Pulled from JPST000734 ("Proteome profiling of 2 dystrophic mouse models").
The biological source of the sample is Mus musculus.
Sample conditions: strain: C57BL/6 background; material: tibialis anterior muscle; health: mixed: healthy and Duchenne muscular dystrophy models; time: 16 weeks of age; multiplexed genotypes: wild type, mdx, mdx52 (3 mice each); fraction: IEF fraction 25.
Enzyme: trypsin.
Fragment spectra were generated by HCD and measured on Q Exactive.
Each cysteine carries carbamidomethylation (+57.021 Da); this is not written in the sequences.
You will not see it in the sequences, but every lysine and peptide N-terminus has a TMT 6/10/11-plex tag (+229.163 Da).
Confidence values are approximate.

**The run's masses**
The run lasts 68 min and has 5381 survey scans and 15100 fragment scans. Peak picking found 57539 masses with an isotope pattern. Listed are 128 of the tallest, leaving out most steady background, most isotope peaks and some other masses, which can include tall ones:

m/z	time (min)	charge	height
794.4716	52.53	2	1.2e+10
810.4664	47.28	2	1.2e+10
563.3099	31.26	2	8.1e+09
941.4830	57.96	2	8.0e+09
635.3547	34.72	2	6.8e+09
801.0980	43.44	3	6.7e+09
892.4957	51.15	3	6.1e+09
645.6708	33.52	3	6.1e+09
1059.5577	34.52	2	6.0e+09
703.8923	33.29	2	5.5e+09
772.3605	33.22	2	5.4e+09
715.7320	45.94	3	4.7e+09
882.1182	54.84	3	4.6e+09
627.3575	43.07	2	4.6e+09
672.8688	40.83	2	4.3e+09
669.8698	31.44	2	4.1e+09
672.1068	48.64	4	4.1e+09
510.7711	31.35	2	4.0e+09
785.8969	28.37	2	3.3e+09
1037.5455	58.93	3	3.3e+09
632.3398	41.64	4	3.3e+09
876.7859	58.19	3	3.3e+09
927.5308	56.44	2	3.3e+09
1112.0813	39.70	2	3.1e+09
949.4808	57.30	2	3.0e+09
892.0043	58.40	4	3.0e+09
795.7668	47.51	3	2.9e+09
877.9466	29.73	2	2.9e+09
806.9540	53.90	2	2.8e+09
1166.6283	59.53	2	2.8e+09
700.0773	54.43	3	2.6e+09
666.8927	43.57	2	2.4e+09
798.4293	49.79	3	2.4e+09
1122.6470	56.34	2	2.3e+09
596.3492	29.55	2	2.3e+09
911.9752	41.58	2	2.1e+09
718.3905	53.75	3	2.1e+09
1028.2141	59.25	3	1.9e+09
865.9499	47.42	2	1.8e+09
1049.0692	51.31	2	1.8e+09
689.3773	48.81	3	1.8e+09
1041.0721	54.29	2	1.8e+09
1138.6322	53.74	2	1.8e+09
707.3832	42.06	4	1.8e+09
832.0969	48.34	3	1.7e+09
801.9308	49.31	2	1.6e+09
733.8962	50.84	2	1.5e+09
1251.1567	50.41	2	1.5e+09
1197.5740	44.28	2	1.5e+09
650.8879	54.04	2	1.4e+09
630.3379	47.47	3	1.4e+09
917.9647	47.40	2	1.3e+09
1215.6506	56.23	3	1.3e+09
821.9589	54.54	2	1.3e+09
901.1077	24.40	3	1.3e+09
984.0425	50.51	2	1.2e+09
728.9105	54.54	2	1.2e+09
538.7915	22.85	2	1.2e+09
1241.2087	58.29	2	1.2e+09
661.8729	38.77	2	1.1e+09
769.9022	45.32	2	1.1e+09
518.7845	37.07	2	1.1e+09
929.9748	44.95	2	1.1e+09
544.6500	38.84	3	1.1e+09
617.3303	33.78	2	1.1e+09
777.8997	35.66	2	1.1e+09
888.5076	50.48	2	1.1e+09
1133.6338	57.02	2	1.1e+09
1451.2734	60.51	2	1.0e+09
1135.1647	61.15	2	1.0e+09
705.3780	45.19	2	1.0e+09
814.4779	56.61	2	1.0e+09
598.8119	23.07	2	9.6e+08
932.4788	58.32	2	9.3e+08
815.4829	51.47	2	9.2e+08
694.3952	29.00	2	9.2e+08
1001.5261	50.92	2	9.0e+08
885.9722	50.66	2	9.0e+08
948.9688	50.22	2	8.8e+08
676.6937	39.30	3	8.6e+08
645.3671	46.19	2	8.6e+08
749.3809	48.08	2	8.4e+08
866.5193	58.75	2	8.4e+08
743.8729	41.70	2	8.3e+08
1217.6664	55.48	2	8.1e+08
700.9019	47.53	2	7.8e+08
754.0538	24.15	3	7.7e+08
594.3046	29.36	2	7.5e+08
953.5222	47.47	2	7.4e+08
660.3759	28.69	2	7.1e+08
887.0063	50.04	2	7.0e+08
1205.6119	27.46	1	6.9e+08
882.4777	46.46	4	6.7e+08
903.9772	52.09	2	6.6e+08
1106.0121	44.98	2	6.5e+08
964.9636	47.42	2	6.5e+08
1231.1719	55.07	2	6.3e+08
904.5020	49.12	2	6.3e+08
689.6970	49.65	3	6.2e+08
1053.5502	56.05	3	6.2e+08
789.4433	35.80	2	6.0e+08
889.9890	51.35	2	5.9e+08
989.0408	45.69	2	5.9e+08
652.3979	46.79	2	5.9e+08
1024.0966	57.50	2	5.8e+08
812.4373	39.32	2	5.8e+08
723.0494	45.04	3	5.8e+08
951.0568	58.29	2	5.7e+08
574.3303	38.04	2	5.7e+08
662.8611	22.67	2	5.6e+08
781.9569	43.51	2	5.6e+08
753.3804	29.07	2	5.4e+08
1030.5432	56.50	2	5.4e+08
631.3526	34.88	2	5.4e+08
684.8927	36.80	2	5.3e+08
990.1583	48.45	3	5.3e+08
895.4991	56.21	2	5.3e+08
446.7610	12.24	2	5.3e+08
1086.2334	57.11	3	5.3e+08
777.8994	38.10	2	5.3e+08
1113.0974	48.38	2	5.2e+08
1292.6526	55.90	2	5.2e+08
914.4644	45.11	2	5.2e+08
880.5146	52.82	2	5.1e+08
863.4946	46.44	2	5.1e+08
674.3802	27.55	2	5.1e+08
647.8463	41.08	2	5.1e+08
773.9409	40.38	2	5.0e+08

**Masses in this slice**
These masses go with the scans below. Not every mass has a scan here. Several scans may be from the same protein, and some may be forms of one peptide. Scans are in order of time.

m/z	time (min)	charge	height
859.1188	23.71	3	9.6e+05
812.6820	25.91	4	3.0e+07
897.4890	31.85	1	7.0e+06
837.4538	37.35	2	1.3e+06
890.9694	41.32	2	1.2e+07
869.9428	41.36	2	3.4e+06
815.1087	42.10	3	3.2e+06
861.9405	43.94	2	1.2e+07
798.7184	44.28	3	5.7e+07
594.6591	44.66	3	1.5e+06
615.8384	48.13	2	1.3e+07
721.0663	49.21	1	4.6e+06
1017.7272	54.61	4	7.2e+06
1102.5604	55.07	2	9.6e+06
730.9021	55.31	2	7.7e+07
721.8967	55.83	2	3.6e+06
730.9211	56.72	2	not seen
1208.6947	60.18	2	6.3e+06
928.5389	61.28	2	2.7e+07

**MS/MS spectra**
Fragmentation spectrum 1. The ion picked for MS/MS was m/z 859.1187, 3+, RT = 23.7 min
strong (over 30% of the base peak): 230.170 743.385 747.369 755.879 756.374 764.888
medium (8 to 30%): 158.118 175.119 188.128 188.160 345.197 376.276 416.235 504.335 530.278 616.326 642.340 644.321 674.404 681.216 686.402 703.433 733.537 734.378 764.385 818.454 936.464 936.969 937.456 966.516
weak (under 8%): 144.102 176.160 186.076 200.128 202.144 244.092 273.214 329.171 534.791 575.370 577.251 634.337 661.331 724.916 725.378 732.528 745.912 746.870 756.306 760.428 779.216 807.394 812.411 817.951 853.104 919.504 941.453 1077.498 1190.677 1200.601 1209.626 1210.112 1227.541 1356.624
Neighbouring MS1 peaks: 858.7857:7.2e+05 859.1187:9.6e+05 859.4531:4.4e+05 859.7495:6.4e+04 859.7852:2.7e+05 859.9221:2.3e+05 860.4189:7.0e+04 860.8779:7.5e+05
First choice: DANNPAENGDAKTDQAQK with an M+1 precursor, probability 0.98
Source protein: Non-histone chromosomal protein HMG-17 (Hmgn2, P09602)
Ion assignments:
intact tag 230.170
internal GDA 244.092
b1 345.197
y1 376.276
b2 416.235
y2 504.335
b3 530.278
y3 575.370
a4 616.326
b4 644.321
y8(2+) 674.404
y4-NH3 686.402
y4 703.433
y10(2+) 760.428
b6 812.411
y5 818.454
prec-NH3(3+) 853.104
y6 919.504
b14(2+) 936.464
b14(2+) isotope 936.969
b7 941.453
b10 1227.541

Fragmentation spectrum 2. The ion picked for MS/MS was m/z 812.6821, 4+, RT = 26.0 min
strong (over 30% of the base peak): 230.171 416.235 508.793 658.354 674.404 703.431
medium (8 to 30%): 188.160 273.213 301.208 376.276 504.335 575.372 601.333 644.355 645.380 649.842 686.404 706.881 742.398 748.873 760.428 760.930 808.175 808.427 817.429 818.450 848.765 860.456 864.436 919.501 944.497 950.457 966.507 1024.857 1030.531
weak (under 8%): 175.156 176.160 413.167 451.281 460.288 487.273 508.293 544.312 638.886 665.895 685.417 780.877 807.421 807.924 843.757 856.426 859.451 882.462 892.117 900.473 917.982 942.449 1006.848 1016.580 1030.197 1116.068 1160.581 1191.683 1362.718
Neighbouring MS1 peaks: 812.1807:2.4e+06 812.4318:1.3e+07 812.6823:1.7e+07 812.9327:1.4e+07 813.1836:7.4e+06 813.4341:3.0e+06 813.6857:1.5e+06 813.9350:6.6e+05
First choice: ADAGKDANNPAEN[+0.9840]GDAKTDQAQK with an M+1 precursor, probability 0.90
Source protein: Non-histone chromosomal protein HMG-17 (Hmgn2, P09602)
Ion assignments:
intact tag 230.171
a1 273.213
b1 301.208
y1 376.276
internal PAEN[+0.9840] 413.167
b2 416.235
b5(2+) 451.281
b3 487.273
y2 504.335
b6(2+) 508.793
b7(2+) 544.312
y3 575.372
b8(2+) 601.333
y7(2+) 638.886
internal DAKT 645.380
b9-NH3(2+) 649.842
b9(2+) 658.354
y8-NH3(2+) 665.895
y8(2+) 674.404
y4-H2O 685.417
y4-NH3 686.404
y4 703.431
b10(2+) 706.881
b11(2+) 742.398
y10(2+) 760.428
y10(2+) isotope 760.930
prec-H2O(4+) 807.924
prec-NH3(4+) 808.175
prec-NH3(4+) isotope 808.427
y5 818.450
b19(3+) 848.765
b13(2+) 864.436
y12(2+) 882.462
y13(2+) 917.982
y6 919.501
y21(3+) 944.497
b15(2+) 950.457
y14(2+) 966.507
b6 1016.580
y17(2+) 1116.068

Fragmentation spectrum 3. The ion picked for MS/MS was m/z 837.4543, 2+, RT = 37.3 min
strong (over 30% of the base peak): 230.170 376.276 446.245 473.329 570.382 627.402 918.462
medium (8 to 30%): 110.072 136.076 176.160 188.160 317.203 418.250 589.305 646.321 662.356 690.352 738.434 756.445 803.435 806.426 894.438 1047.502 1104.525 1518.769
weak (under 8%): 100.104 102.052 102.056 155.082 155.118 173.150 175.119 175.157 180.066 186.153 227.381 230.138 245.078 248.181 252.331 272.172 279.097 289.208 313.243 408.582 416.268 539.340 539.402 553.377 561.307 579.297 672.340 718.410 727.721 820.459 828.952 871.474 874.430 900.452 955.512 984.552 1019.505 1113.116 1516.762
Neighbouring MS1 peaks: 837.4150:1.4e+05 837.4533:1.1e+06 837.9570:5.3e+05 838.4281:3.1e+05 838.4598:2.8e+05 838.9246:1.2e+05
First choice: SEE[+14.0157]TLDEGPPK, probability 0.90
Source protein: Peptidyl-prolyl cis-trans isomerase FKBP3 (Fkbp3, Q62446)
Ion assignments:
immonium E 102.056
internal GP 155.082
intact tag 230.170
internal DE 245.078
a1 289.208
b1 317.203
y1 376.276
a2 418.250
b2 446.245
y2 473.329
a3 561.307
y3 570.382
b3 589.305
y4 627.402
a4 662.356
b4-H2O 672.340
b4 690.352
y5-H2O 738.434
y5 756.445
b5 803.435
y6 871.474
b6-H2O 900.452
b6 918.462
y7 984.552
a7 1019.505
b7 1047.502
b8 1104.525

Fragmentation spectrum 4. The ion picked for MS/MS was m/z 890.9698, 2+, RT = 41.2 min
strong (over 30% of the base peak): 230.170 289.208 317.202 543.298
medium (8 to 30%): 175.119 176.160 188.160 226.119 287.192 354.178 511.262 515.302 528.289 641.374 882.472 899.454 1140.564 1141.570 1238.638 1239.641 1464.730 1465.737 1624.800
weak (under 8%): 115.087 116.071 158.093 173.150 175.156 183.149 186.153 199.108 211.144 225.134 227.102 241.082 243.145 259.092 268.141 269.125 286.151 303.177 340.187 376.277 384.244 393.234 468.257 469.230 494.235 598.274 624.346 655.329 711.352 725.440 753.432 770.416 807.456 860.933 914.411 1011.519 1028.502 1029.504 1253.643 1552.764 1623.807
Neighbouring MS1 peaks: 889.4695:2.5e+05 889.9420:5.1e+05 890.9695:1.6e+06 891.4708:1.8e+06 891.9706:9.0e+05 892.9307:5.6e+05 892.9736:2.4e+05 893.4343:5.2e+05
First choice: SPEPLEEELPQQR, probability 0.99
Source protein: Large ribosomal subunit protein uL23m (Mrpl23, O35972)
Ion assignments:
y1-NH3 158.093
y1 175.119
internal PL-CO 183.149
internal PE-CO 199.108
internal PL 211.144
internal PQ 226.119
internal PE 227.102
intact tag 230.170
internal EE-H2O 241.082
internal EE 259.092
y2-NH3 286.151
a1 289.208
y2 303.177
b1 317.202
internal EPL 340.187
internal PQQ 354.178
internal EPLE 469.230
y4-NH3 511.262
a3 515.302
y4 528.289
b3 543.298
internal PLEEE 598.274
y5-NH3 624.346
y5 641.374
internal PLEEEL 711.352
a5 725.440
b5 753.432
y6 770.416
b6 882.472
y7 899.454
b7 1011.519
y8 1028.502
y8 isotope 1029.504
b8 1140.564
b8 isotope 1141.570
y10 1238.638
y10 isotope 1239.641
b9 1253.643
y12 1464.730
y12 isotope 1465.737

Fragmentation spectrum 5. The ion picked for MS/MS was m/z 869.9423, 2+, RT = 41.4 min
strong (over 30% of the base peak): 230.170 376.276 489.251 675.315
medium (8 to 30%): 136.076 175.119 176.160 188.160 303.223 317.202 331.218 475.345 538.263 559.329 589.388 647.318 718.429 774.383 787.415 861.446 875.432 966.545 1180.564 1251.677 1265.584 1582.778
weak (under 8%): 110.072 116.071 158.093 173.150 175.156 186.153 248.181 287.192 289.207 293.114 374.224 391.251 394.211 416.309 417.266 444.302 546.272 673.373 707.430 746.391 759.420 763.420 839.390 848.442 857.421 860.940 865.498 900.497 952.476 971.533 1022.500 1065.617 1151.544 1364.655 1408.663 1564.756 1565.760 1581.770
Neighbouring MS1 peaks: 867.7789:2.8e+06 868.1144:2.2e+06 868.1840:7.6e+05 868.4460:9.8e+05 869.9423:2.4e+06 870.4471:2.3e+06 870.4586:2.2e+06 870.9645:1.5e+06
First choice: TLDNNLATEAYER, probability 0.99
Source protein: Serine/threonine-protein kinase MRCK alpha (Cdc42bpa, Q3UU96)
Ion assignments:
immonium Y 136.076
y1-NH3 158.093
y1 175.119
intact tag 230.170
a1 303.223
b1 331.218
a2 416.309
b2 444.302
y4 538.263
b3 559.329
b4 673.373
a5 759.420
b5 787.415
y7 839.390
prec-H2O(2+) 860.940
b6 900.497
y8 952.476
b7 971.533
y10 1180.564
y12 1408.663
b12 1564.756
b12 isotope 1565.760

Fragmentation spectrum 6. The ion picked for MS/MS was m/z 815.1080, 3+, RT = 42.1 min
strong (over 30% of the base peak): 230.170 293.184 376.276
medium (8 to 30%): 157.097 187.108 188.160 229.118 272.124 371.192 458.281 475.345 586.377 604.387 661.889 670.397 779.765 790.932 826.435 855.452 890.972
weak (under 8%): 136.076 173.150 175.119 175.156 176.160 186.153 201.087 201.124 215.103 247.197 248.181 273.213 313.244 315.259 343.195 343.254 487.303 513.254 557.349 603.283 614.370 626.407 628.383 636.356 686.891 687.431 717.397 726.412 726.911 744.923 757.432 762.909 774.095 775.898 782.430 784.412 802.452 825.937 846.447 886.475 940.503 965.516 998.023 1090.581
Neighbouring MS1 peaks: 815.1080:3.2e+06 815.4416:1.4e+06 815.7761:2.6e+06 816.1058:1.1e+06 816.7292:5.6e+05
First choice: no confident match

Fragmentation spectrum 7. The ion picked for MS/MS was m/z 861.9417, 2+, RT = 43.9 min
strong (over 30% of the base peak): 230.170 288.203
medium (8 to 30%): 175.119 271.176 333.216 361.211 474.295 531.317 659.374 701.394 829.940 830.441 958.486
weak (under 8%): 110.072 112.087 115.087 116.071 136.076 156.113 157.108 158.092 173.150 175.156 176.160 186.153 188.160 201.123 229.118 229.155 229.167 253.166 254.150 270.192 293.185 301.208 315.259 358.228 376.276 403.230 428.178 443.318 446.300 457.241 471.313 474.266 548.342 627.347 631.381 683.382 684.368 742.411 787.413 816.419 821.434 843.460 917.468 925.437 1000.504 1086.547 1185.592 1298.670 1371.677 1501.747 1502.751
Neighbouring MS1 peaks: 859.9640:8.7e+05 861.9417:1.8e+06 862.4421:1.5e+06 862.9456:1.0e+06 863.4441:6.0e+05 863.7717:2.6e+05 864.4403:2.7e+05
First choice: MLGQM[+15.9949]TDQVADLR, probability 0.99
Source protein: Vinculin (Vcl, Q64727)
Ion assignments:
immonium R-NH3 112.087
y1-H2O 157.108
y1-NH3 158.092
y1 175.119
internal DL-CO 201.123
internal DL 229.118
intact tag 230.170
y2-H2O 270.192
y2-NH3 271.176
y2 288.203
a1 333.216
b1 361.211
y3 403.230
a2 446.300
y4-NH3 457.241
y4 474.266
b2 474.295
b3 531.317
a4 631.381
b4 659.374
y6-H2O 683.382
y6-NH3 684.368
y6 701.394
b5-CH4SO 742.411
y7 816.419
prec-CH4SO(2+) 829.940
prec-CH4SO(2+) isotope 830.441
b6-CH4SO 843.460
y8 917.468
b7-CH4SO 958.486
y9-CH4SO 1000.504
b8-CH4SO 1086.547
y11-CH4SO 1185.592
y12-CH4SO 1298.670
b11-CH4SO 1371.677

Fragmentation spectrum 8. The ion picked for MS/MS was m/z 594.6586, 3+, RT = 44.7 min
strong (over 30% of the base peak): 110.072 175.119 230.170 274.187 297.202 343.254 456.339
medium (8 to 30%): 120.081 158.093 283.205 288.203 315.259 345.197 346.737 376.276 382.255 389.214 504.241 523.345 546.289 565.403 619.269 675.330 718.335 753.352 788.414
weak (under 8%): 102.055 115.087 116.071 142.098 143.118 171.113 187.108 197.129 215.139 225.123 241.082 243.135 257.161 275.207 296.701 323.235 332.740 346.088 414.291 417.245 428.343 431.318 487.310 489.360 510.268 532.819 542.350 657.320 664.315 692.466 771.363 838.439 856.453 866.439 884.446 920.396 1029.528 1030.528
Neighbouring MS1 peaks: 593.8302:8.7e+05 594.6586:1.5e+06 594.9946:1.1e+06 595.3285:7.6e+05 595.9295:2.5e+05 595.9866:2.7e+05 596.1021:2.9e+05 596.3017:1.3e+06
First choice: LLHVAVSDVN[+0.9840]DDVR, probability 0.99
Source protein: 26S proteasome non-ATPase regulatory subunit 1 (Psmd1, Q3TXS7)
Ion assignments:
immonium H 110.072
internal VA-CO 143.118
y1-NH3 158.093
internal VA 171.113
y1 175.119
internal VS 187.108
intact tag 230.170
y2-NH3 257.161
y2 274.187
b3(2+) 297.202
a1 315.259
b1 343.254
internal N[+0.9840]DD 346.088
b4(2+) 346.737
b5(2+) 382.255
y3 389.214
a2 428.343
b2 456.339
y4 504.241
b8(2+) 532.819
a3 565.403
y5 619.269
b4 692.466
y6 718.335
y8 920.396

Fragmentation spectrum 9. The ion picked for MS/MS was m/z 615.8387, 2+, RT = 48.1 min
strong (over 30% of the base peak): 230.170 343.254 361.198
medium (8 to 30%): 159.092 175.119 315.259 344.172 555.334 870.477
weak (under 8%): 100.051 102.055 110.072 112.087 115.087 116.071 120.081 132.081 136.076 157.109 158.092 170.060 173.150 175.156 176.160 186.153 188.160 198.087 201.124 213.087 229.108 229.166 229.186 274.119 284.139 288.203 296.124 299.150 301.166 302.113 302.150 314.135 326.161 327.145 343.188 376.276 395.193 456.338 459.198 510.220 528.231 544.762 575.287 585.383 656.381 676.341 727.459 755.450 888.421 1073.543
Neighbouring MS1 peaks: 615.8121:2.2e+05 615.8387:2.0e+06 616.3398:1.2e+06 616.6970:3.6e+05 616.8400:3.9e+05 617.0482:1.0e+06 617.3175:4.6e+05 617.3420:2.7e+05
First choice: LPDTVDWR, probability 0.99
Source protein: Cathepsin S (Ctss, O70370)
Ion assignments:
immonium R-NH3 112.087
y1-H2O 157.109
y1-NH3 158.092
immonium W 159.092
y1 175.119
internal TV 201.124
internal PD 213.087
intact tag 230.170
internal DW-CO 274.119
internal PDT-H2O 296.124
internal DW 302.113
internal PDT 314.135
a1 315.259
y2-H2O 343.188
b1 343.254
y2-NH3 344.172
y2 361.198
y3-NH3 459.198
internal PDTVD 528.231
b3 555.334
b4 656.381
y5 676.341
a5 727.459
b5 755.450
b6 870.477
y7 888.421

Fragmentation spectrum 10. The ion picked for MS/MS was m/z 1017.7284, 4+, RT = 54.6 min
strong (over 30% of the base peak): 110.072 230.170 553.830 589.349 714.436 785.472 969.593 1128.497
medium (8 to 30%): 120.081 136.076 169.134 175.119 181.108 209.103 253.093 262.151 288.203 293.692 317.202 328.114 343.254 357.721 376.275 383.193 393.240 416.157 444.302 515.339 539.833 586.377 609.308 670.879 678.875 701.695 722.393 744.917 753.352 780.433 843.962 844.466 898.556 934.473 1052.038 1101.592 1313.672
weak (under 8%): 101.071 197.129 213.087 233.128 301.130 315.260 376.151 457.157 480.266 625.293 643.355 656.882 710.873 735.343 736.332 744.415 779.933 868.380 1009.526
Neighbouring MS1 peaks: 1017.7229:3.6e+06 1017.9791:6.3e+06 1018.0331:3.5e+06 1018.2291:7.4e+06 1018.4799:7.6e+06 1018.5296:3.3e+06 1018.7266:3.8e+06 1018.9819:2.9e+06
First choice: ITAAQALAHAYFAQYHDPDDEPVADPYDQSFESR, probability 0.99
Source protein: Mitogen-activated protein kinase 14 (Mapk14, P47811)
Ion assignments:
immonium Q 101.071
immonium H 110.072
immonium F 120.081
immonium Y 136.076
internal PV-CO 169.134
y1 175.119
internal AH-CO 181.108
internal PV 197.129
internal AH 209.103
internal DP 213.087
intact tag 230.170
internal HD 253.093
y2 262.151
internal YH 301.130
a1 315.260
internal DPD 328.114
b1 343.254
internal DPY 376.151
internal PVAD 383.193
internal YHD 416.157
b2 444.302
internal PDDE 457.157
b3 515.339
b9(2+) 553.830
b4 586.377
b10(2+) 589.349
y5 625.293
b11(2+) 670.879
b5 714.436
y6-H2O 735.343
y6-NH3 736.332
b12(2+) 744.415
b12(2+) isotope 744.917
y6 753.352
b13(2+) 779.933
b13(2+) isotope 780.433
b6 785.472
b14(2+) 843.962
b14(2+) isotope 844.466
y7 868.380
b7 898.556
b8 969.593
y9 1128.497

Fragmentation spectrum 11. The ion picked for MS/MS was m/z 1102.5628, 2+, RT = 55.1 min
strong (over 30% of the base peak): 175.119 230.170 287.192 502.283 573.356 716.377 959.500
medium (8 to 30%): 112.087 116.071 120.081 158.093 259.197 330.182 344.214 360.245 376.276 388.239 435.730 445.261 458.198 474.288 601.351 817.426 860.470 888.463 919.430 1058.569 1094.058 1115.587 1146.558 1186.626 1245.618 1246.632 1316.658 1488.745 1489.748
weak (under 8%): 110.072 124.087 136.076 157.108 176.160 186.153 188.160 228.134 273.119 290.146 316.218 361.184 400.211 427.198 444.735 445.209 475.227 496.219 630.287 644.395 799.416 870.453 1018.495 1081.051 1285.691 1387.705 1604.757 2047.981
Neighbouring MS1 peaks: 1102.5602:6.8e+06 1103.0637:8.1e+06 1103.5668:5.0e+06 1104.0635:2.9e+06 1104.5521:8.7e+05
First choice: GTGGVDTAAVGAVFD[-18.0106]ISNADR, probability 0.65; else GTGGVDTAAVGAVFDIS[-18.0106]NADR, probability 0.20
Too few site-determining ions to place the modification firmly.
Source protein: Creatine kinase M-type (Ckm, P07310)
Ion assignments (top candidate):
immonium R-NH3 112.087
immonium F 120.081
y1-H2O 157.108
y1-NH3 158.093
y1 175.119
internal AVG 228.134
intact tag 230.170
a1 259.197
y2-NH3 273.119
b1 287.192
y2 290.146
a2 360.245
y3 361.184
b2 388.239
internal FD[-18.0106]IS 445.209
b3 445.261
y4-NH3 458.198
a4 474.288
y4 475.227
b4 502.283
a5 573.356
b5 601.351
b6 716.377
b7-H2O 799.416
b7 817.426
a8 860.470
b8-H2O 870.453
b8 888.463
y8 919.430
b9 959.500
y9 1018.495
b10 1058.569
prec-NH3(2+) 1094.058
b11 1115.587
y11 1146.558
b12 1186.626
y12 1245.618
y12 isotope 1246.632
b13 1285.691
y13 1316.658
y14 1387.705
y15 1488.745
y15 isotope 1489.748

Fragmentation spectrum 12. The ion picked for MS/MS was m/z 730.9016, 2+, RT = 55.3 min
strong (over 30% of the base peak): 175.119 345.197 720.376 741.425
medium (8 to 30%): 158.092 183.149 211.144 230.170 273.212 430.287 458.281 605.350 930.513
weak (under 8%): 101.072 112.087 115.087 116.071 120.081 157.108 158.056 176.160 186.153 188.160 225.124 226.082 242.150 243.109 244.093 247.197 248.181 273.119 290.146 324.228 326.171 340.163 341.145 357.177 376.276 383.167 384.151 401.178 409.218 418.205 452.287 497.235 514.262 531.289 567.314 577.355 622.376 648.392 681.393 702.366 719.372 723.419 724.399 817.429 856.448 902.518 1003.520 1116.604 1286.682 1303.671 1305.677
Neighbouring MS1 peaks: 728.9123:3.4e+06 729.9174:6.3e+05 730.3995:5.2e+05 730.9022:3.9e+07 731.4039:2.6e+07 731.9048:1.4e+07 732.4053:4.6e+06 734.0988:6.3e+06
First choice: DLFDPIIQDR, probability 0.99
Source protein: Creatine kinase M-type (Ckm, P07310)
Ion assignments:
immonium Q 101.072
immonium R-NH3 112.087
immonium F 120.081
y1-H2O 157.108
y1-NH3 158.092
y1 175.119
internal PI-CO 183.149
internal PI 211.144
intact tag 230.170
internal IQ 242.150
internal QD 244.093
y2-NH3 273.119
y2 290.146
internal PII 324.228
internal DPI 326.171
b1 345.197
internal IQD 357.177
y3-NH3 401.178
y3 418.205
a2 430.287
internal PIIQ 452.287
b2 458.281
y4-NH3 514.262
y4 531.289
internal PIIQD 567.314
a3 577.355
b3 605.350
b4-H2O 702.366
b4 720.376
y6-H2O 723.419
y6-NH3 724.399
y6 741.425
b5 817.429
y7 856.448
a6 902.518
b6 930.513
y8 1003.520
y9 1116.604
b9 1286.682

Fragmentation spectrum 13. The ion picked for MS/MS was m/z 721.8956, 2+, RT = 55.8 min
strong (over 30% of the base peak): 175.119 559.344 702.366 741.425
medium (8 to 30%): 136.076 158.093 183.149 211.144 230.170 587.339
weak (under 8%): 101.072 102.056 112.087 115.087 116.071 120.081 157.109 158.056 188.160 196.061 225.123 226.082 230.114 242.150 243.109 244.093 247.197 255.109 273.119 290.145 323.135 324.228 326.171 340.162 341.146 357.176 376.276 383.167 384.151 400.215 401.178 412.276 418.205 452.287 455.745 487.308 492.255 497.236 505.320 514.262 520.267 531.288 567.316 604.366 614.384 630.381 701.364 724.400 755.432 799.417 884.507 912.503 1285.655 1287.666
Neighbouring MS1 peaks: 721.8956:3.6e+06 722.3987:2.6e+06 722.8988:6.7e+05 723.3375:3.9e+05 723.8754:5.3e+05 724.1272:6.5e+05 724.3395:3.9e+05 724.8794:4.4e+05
Against scan 12, the neutral mass is about 18.01 Da lighter. The peaks in common include scan 12's y1, y2, y3, y4 and y6. Moved by the same mass: that scan's b3 to 587.339, b4 to 702.366, b5 to 799.417, b6 to 912.503.
First choice: D[-18.0106]LFDPIIQDR, probability 0.85
Source protein: Creatine kinase M-type (Ckm, P07310)
Ion assignments:
immonium Q 101.072
immonium R-NH3 112.087
immonium F 120.081
y1-H2O 157.109
y1-NH3 158.093
y1 175.119
internal PI-CO 183.149
internal PI 211.144
intact tag 230.170
internal IQ 242.150
internal QD 244.093
y2-NH3 273.119
y2 290.145
internal PII 324.228
internal DPI 326.171
internal IQD 357.176
y3-NH3 401.178
a2 412.276
y3 418.205
internal PIIQ 452.287
y4-NH3 514.262
y4 531.288
a3 559.344
internal PIIQD 567.316
b3 587.339
b4 702.366
y6-NH3 724.400
y6 741.425
b5 799.417
a6 884.507
b6 912.503

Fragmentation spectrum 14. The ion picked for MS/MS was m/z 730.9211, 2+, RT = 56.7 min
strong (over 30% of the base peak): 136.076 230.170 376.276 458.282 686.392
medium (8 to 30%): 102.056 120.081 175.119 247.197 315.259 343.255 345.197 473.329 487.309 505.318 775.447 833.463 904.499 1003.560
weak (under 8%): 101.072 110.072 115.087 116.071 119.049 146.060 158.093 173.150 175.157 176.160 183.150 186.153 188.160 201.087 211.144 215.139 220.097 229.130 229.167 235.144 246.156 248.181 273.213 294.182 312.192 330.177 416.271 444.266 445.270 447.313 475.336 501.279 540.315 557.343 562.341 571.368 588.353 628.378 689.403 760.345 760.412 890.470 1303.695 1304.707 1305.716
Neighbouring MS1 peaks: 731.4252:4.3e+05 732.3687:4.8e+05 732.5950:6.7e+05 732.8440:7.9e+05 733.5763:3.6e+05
First choice: LDIDFAPITAR, probability 0.75
Ion assignments:
immonium F 120.081
y1-NH3 158.093
y1 175.119
y2-NH3 229.130
intact tag 230.170
y2 246.156
internal PIT-H2O 294.182
internal PIT 312.192
a1 315.259
y3-NH3 330.177
b1 343.255
b2 458.282
y5-NH3 540.315
y5 557.343
b3 571.368
y6 628.378
b4 686.392
y7 775.447
b5 833.463
y8 890.470
b6 904.499
y9 1003.560

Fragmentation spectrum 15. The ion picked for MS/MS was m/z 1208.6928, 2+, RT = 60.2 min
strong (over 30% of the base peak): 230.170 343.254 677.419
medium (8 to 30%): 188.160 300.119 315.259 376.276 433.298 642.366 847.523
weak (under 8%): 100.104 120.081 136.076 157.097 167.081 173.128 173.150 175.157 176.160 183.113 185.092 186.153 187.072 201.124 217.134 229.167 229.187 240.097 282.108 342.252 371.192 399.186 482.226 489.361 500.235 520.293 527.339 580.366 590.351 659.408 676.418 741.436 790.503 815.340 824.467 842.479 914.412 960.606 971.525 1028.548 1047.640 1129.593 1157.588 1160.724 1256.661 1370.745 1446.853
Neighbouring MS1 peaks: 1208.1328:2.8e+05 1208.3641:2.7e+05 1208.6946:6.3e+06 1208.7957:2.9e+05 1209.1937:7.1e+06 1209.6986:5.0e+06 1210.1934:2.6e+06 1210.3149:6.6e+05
First choice: LPSDVTEGEVISLGLPFGK, probability 0.99
Source protein: Polypyrimidine tract-binding protein 1 (Ptbp1, P17225)
Ion assignments:
immonium F 120.081
internal PS-CO 157.097
internal PS-H2O 167.081
internal VT-CO 173.128
internal VT-H2O 183.113
internal PS 185.092
internal EG 187.072
internal VT 201.124
intact tag 230.170
internal PSD-H2O 282.108
internal PSD 300.119
a1 315.259
b1 343.254
y1 376.276
internal PSDV 399.186
y2 433.298
internal PSDVT 500.235
b3 527.339
y3 580.366
b4 642.366
y4-H2O 659.408
y4 677.419
b5 741.436
y5 790.503
b6-H2O 824.467
b6 842.479
y6 847.523
y7 960.606
b7 971.525
b8 1028.548
y8 1047.640
a9 1129.593
b9 1157.588
y9 1160.724
b10 1256.661

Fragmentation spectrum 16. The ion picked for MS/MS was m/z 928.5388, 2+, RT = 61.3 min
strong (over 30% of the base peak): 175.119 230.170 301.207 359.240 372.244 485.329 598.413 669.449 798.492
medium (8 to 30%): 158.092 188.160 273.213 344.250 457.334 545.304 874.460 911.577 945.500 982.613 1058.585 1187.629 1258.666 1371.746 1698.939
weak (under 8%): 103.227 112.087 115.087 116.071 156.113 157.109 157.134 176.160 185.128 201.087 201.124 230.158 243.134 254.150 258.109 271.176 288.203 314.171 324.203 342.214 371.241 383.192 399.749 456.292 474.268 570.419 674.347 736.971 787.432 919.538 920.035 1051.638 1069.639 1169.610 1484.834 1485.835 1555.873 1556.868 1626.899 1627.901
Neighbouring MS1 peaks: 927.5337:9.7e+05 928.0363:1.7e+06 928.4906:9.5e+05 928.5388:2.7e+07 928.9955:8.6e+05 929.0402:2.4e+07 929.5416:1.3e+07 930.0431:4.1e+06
First choice: AALLAELASLEADALR, probability 0.99
Source protein: UDP-N-acetylhexosamine pyrophosphorylase-like protein 1 (Uap1l1, Q3TW96)
Ion assignments:
immonium R-NH3 112.087
y1-H2O 157.109
internal AL-CO 157.134
y1-NH3 158.092
y1 175.119
internal AL 185.128
internal AE 201.087
internal SL 201.124
intact tag 230.170
internal EL 243.134
internal ADA 258.109
y2-NH3 271.176
a1 273.213
y2 288.203
b1 301.207
internal LAE 314.171
y3-NH3 342.214
a2 344.250
y3 359.240
b2 372.244
a3 457.334
y4 474.268
b3 485.329
y5 545.304
a4 570.419
b4 598.413
b5 669.449
y6 674.347
y7 787.432
b6 798.492
y8 874.460
b7 911.577
prec-H2O(2+) 919.538
prec-H2O(2+) isotope 920.035
y9 945.500
b8 982.613
b9-H2O 1051.638
y10 1058.585
b9 1069.639
y11-H2O 1169.610
y11 1187.629
y12 1258.666
y13 1371.746
y14 1484.834
y14 isotope 1485.835
y15 1555.873
y15 isotope 1556.868

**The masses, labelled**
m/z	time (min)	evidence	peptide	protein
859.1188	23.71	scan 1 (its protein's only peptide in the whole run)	DANNPAENGDAKTDQAQK with an M+1 precursor	Hmgn2 (rests on one peptide)
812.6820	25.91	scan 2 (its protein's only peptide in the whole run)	ADAGKDANNPAEN[+0.9840]GDAKTDQAQK with an M+1 precursor	Hmgn2 (rests on one peptide)
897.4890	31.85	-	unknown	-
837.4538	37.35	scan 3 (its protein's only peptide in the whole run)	SEE[+14.0157]TLDEGPPK	Fkbp3 (rests on one peptide)
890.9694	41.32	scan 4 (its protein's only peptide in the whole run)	SPEPLEEELPQQR	Mrpl23 (rests on one peptide)
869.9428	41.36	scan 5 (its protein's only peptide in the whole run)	TLDNNLATEAYER	Cdc42bpa (rests on one peptide)
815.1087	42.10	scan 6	unknown	-
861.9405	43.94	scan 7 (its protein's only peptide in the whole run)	MLGQM[+15.9949]TDQVADLR	Vcl (rests on one peptide)
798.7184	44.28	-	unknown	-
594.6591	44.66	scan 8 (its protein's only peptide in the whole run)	LLHVAVSDVN[+0.9840]DDVR	Psmd1 (rests on one peptide)
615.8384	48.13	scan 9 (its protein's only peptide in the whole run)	LPDTVDWR	Ctss (rests on one peptide)
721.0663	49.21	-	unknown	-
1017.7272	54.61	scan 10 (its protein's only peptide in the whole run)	ITAAQALAHAYFAQYHDPDDEPVADPYDQSFESR	Mapk14 (rests on one peptide)
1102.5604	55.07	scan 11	GTGGVDTAAVGAVFD[-18.0106]ISNADR (site uncertain)	Ckm
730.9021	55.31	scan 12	DLFDPIIQDR	Ckm
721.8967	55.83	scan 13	D[-18.0106]LFDPIIQDR	Ckm
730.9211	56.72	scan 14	LDIDFAPITAR (uncertain)	-
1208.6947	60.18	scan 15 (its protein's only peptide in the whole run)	LPSDVTEGEVISLGLPFGK	Ptbp1 (rests on one peptide)
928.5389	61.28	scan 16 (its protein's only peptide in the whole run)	AALLAELASLEADALR	Uap1l1 (rests on one peptide)

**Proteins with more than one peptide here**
- Scans 1 and 2: 2 peptides of Non-histone chromosomal protein HMG-17 (Hmgn2, P09602). These scans cover residues 60-82 of its 90 residues.
- Scans 11, 12 and 13: 2 peptides of Creatine kinase M-type (Ckm, P07310). These scans cover residues 87-96 and 321-341 of its 381 residues.